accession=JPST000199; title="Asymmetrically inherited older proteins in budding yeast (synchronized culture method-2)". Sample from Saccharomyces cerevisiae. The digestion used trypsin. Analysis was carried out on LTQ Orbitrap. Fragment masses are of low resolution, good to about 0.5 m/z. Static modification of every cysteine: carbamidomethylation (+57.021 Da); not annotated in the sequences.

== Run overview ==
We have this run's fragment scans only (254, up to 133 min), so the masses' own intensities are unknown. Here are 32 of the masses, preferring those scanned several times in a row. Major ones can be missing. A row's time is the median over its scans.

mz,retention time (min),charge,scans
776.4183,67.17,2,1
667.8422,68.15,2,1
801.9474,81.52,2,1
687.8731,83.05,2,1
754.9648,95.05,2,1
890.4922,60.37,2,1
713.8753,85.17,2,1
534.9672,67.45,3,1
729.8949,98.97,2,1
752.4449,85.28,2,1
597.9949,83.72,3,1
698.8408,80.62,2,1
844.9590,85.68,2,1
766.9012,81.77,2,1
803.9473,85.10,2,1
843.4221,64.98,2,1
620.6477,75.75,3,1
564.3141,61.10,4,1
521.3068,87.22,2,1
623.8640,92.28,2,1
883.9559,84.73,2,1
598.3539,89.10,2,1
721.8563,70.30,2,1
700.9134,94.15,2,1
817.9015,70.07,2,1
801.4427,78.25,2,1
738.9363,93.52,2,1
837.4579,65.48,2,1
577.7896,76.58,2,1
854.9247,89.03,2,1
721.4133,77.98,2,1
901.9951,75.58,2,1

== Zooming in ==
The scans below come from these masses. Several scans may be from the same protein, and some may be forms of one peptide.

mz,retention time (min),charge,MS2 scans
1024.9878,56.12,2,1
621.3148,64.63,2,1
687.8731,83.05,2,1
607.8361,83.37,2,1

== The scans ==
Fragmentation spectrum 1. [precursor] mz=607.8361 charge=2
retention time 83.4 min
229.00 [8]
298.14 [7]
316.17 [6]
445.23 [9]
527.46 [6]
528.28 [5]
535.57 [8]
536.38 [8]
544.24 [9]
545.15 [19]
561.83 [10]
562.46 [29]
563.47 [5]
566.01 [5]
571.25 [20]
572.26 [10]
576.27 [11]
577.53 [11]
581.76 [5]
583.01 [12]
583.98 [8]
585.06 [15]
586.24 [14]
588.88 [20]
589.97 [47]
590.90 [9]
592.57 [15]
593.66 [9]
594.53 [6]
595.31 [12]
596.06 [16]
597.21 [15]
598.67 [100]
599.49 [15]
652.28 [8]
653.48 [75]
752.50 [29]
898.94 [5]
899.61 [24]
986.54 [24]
What each peak is: 653.48 y5 | 752.50 y6 +V | 899.61 y7 +F | 986.54 y8 +S | 229.00 b2 +NN | 316.17 b3 +S | 562.46 b5 +FV | 298.14 b3-H2O | 445.23 b4-H2O | 544.24 b5-H2O | 545.15 b5-NH3 | 598.67 precursor-H2O 2+ | 563.47 b5 isotope
Proposed peptide: NNSFVPVYLR[Label:13C(6)] (85%); else another sequence or form (15%)
Source protein: RNA cytidine acetyltransferase (KRE33, P53914)

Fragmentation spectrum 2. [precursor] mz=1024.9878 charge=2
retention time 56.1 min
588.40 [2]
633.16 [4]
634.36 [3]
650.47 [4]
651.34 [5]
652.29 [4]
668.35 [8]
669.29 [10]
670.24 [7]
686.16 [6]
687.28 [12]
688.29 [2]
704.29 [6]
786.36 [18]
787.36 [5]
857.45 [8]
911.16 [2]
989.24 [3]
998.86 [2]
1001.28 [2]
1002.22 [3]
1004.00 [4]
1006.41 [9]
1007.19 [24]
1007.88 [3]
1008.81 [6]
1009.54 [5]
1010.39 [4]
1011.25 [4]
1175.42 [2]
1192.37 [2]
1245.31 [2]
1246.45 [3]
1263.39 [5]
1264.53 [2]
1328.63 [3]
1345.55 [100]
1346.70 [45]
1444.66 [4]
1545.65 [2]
What each peak is: 588.40 y5 | 786.36 y7 +PT | 857.45 y8 +A | 1345.55 y12 | 704.29 b7 | 1192.37 b11 | 1263.39 b12 +A | 1328.63 y12-NH3 | 686.16 b7-H2O | 687.28 b7-NH3 | 1175.42 b11-NH3 | 1246.45 b12-NH3 | 688.29 b7-NH3 isotope | 787.36 y7 isotope | 1264.53 b12 isotope | 1346.70 y12 isotope
Proposed peptide: NNSSTTVPNNYAPTTSQPR (90%)
Source protein: Magnesium transporter ALR1 (ALR1, Q08269)

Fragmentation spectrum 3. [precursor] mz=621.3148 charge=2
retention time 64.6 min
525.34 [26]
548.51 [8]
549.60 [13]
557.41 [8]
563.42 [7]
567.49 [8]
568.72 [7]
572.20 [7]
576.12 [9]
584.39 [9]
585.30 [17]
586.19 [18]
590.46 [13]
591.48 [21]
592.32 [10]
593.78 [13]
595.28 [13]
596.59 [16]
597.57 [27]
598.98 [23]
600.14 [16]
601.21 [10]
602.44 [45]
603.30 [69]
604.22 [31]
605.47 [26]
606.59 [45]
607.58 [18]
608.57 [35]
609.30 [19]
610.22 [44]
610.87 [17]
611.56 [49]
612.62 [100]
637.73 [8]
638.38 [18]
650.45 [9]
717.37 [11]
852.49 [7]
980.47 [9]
What each peak is: 525.34 y4 | 638.38 y5 +L | 852.49 y7 +TL | 980.47 y8 +Q | 717.37 b6 | 586.19 b5-H2O | 612.62 precursor-H2O 2+
Proposed peptide: CTQTLLSQYK (55%); else another sequence or form (45%)
Source protein: mRNA 3'-end-processing protein RNA14 (RNA14, P25298), if the peptide is right

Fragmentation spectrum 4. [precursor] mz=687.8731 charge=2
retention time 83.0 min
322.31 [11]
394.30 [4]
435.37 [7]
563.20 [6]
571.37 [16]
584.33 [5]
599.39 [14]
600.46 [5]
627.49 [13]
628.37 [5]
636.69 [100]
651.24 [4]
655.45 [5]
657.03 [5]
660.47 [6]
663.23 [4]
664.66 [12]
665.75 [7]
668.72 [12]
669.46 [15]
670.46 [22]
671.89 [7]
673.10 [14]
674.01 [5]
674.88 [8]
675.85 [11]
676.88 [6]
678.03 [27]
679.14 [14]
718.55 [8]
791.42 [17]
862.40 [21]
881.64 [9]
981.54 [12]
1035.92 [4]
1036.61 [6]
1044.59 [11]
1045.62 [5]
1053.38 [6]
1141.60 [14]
What each peak is: -
Proposed peptide: unknown

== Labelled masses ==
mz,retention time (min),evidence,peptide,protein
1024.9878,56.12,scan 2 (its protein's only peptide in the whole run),NNSSTTVPNNYAPTTSQPR,ALR1 (rests on one peptide)
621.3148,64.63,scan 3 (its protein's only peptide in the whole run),CTQTLLSQYK (uncertain),"RNA14, if the peptide is right (rests on one peptide)"
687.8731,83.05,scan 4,unassigned,-
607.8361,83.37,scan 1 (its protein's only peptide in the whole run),NNSFVPVYLR[Label:13C(6)],KRE33 (rests on one peptide)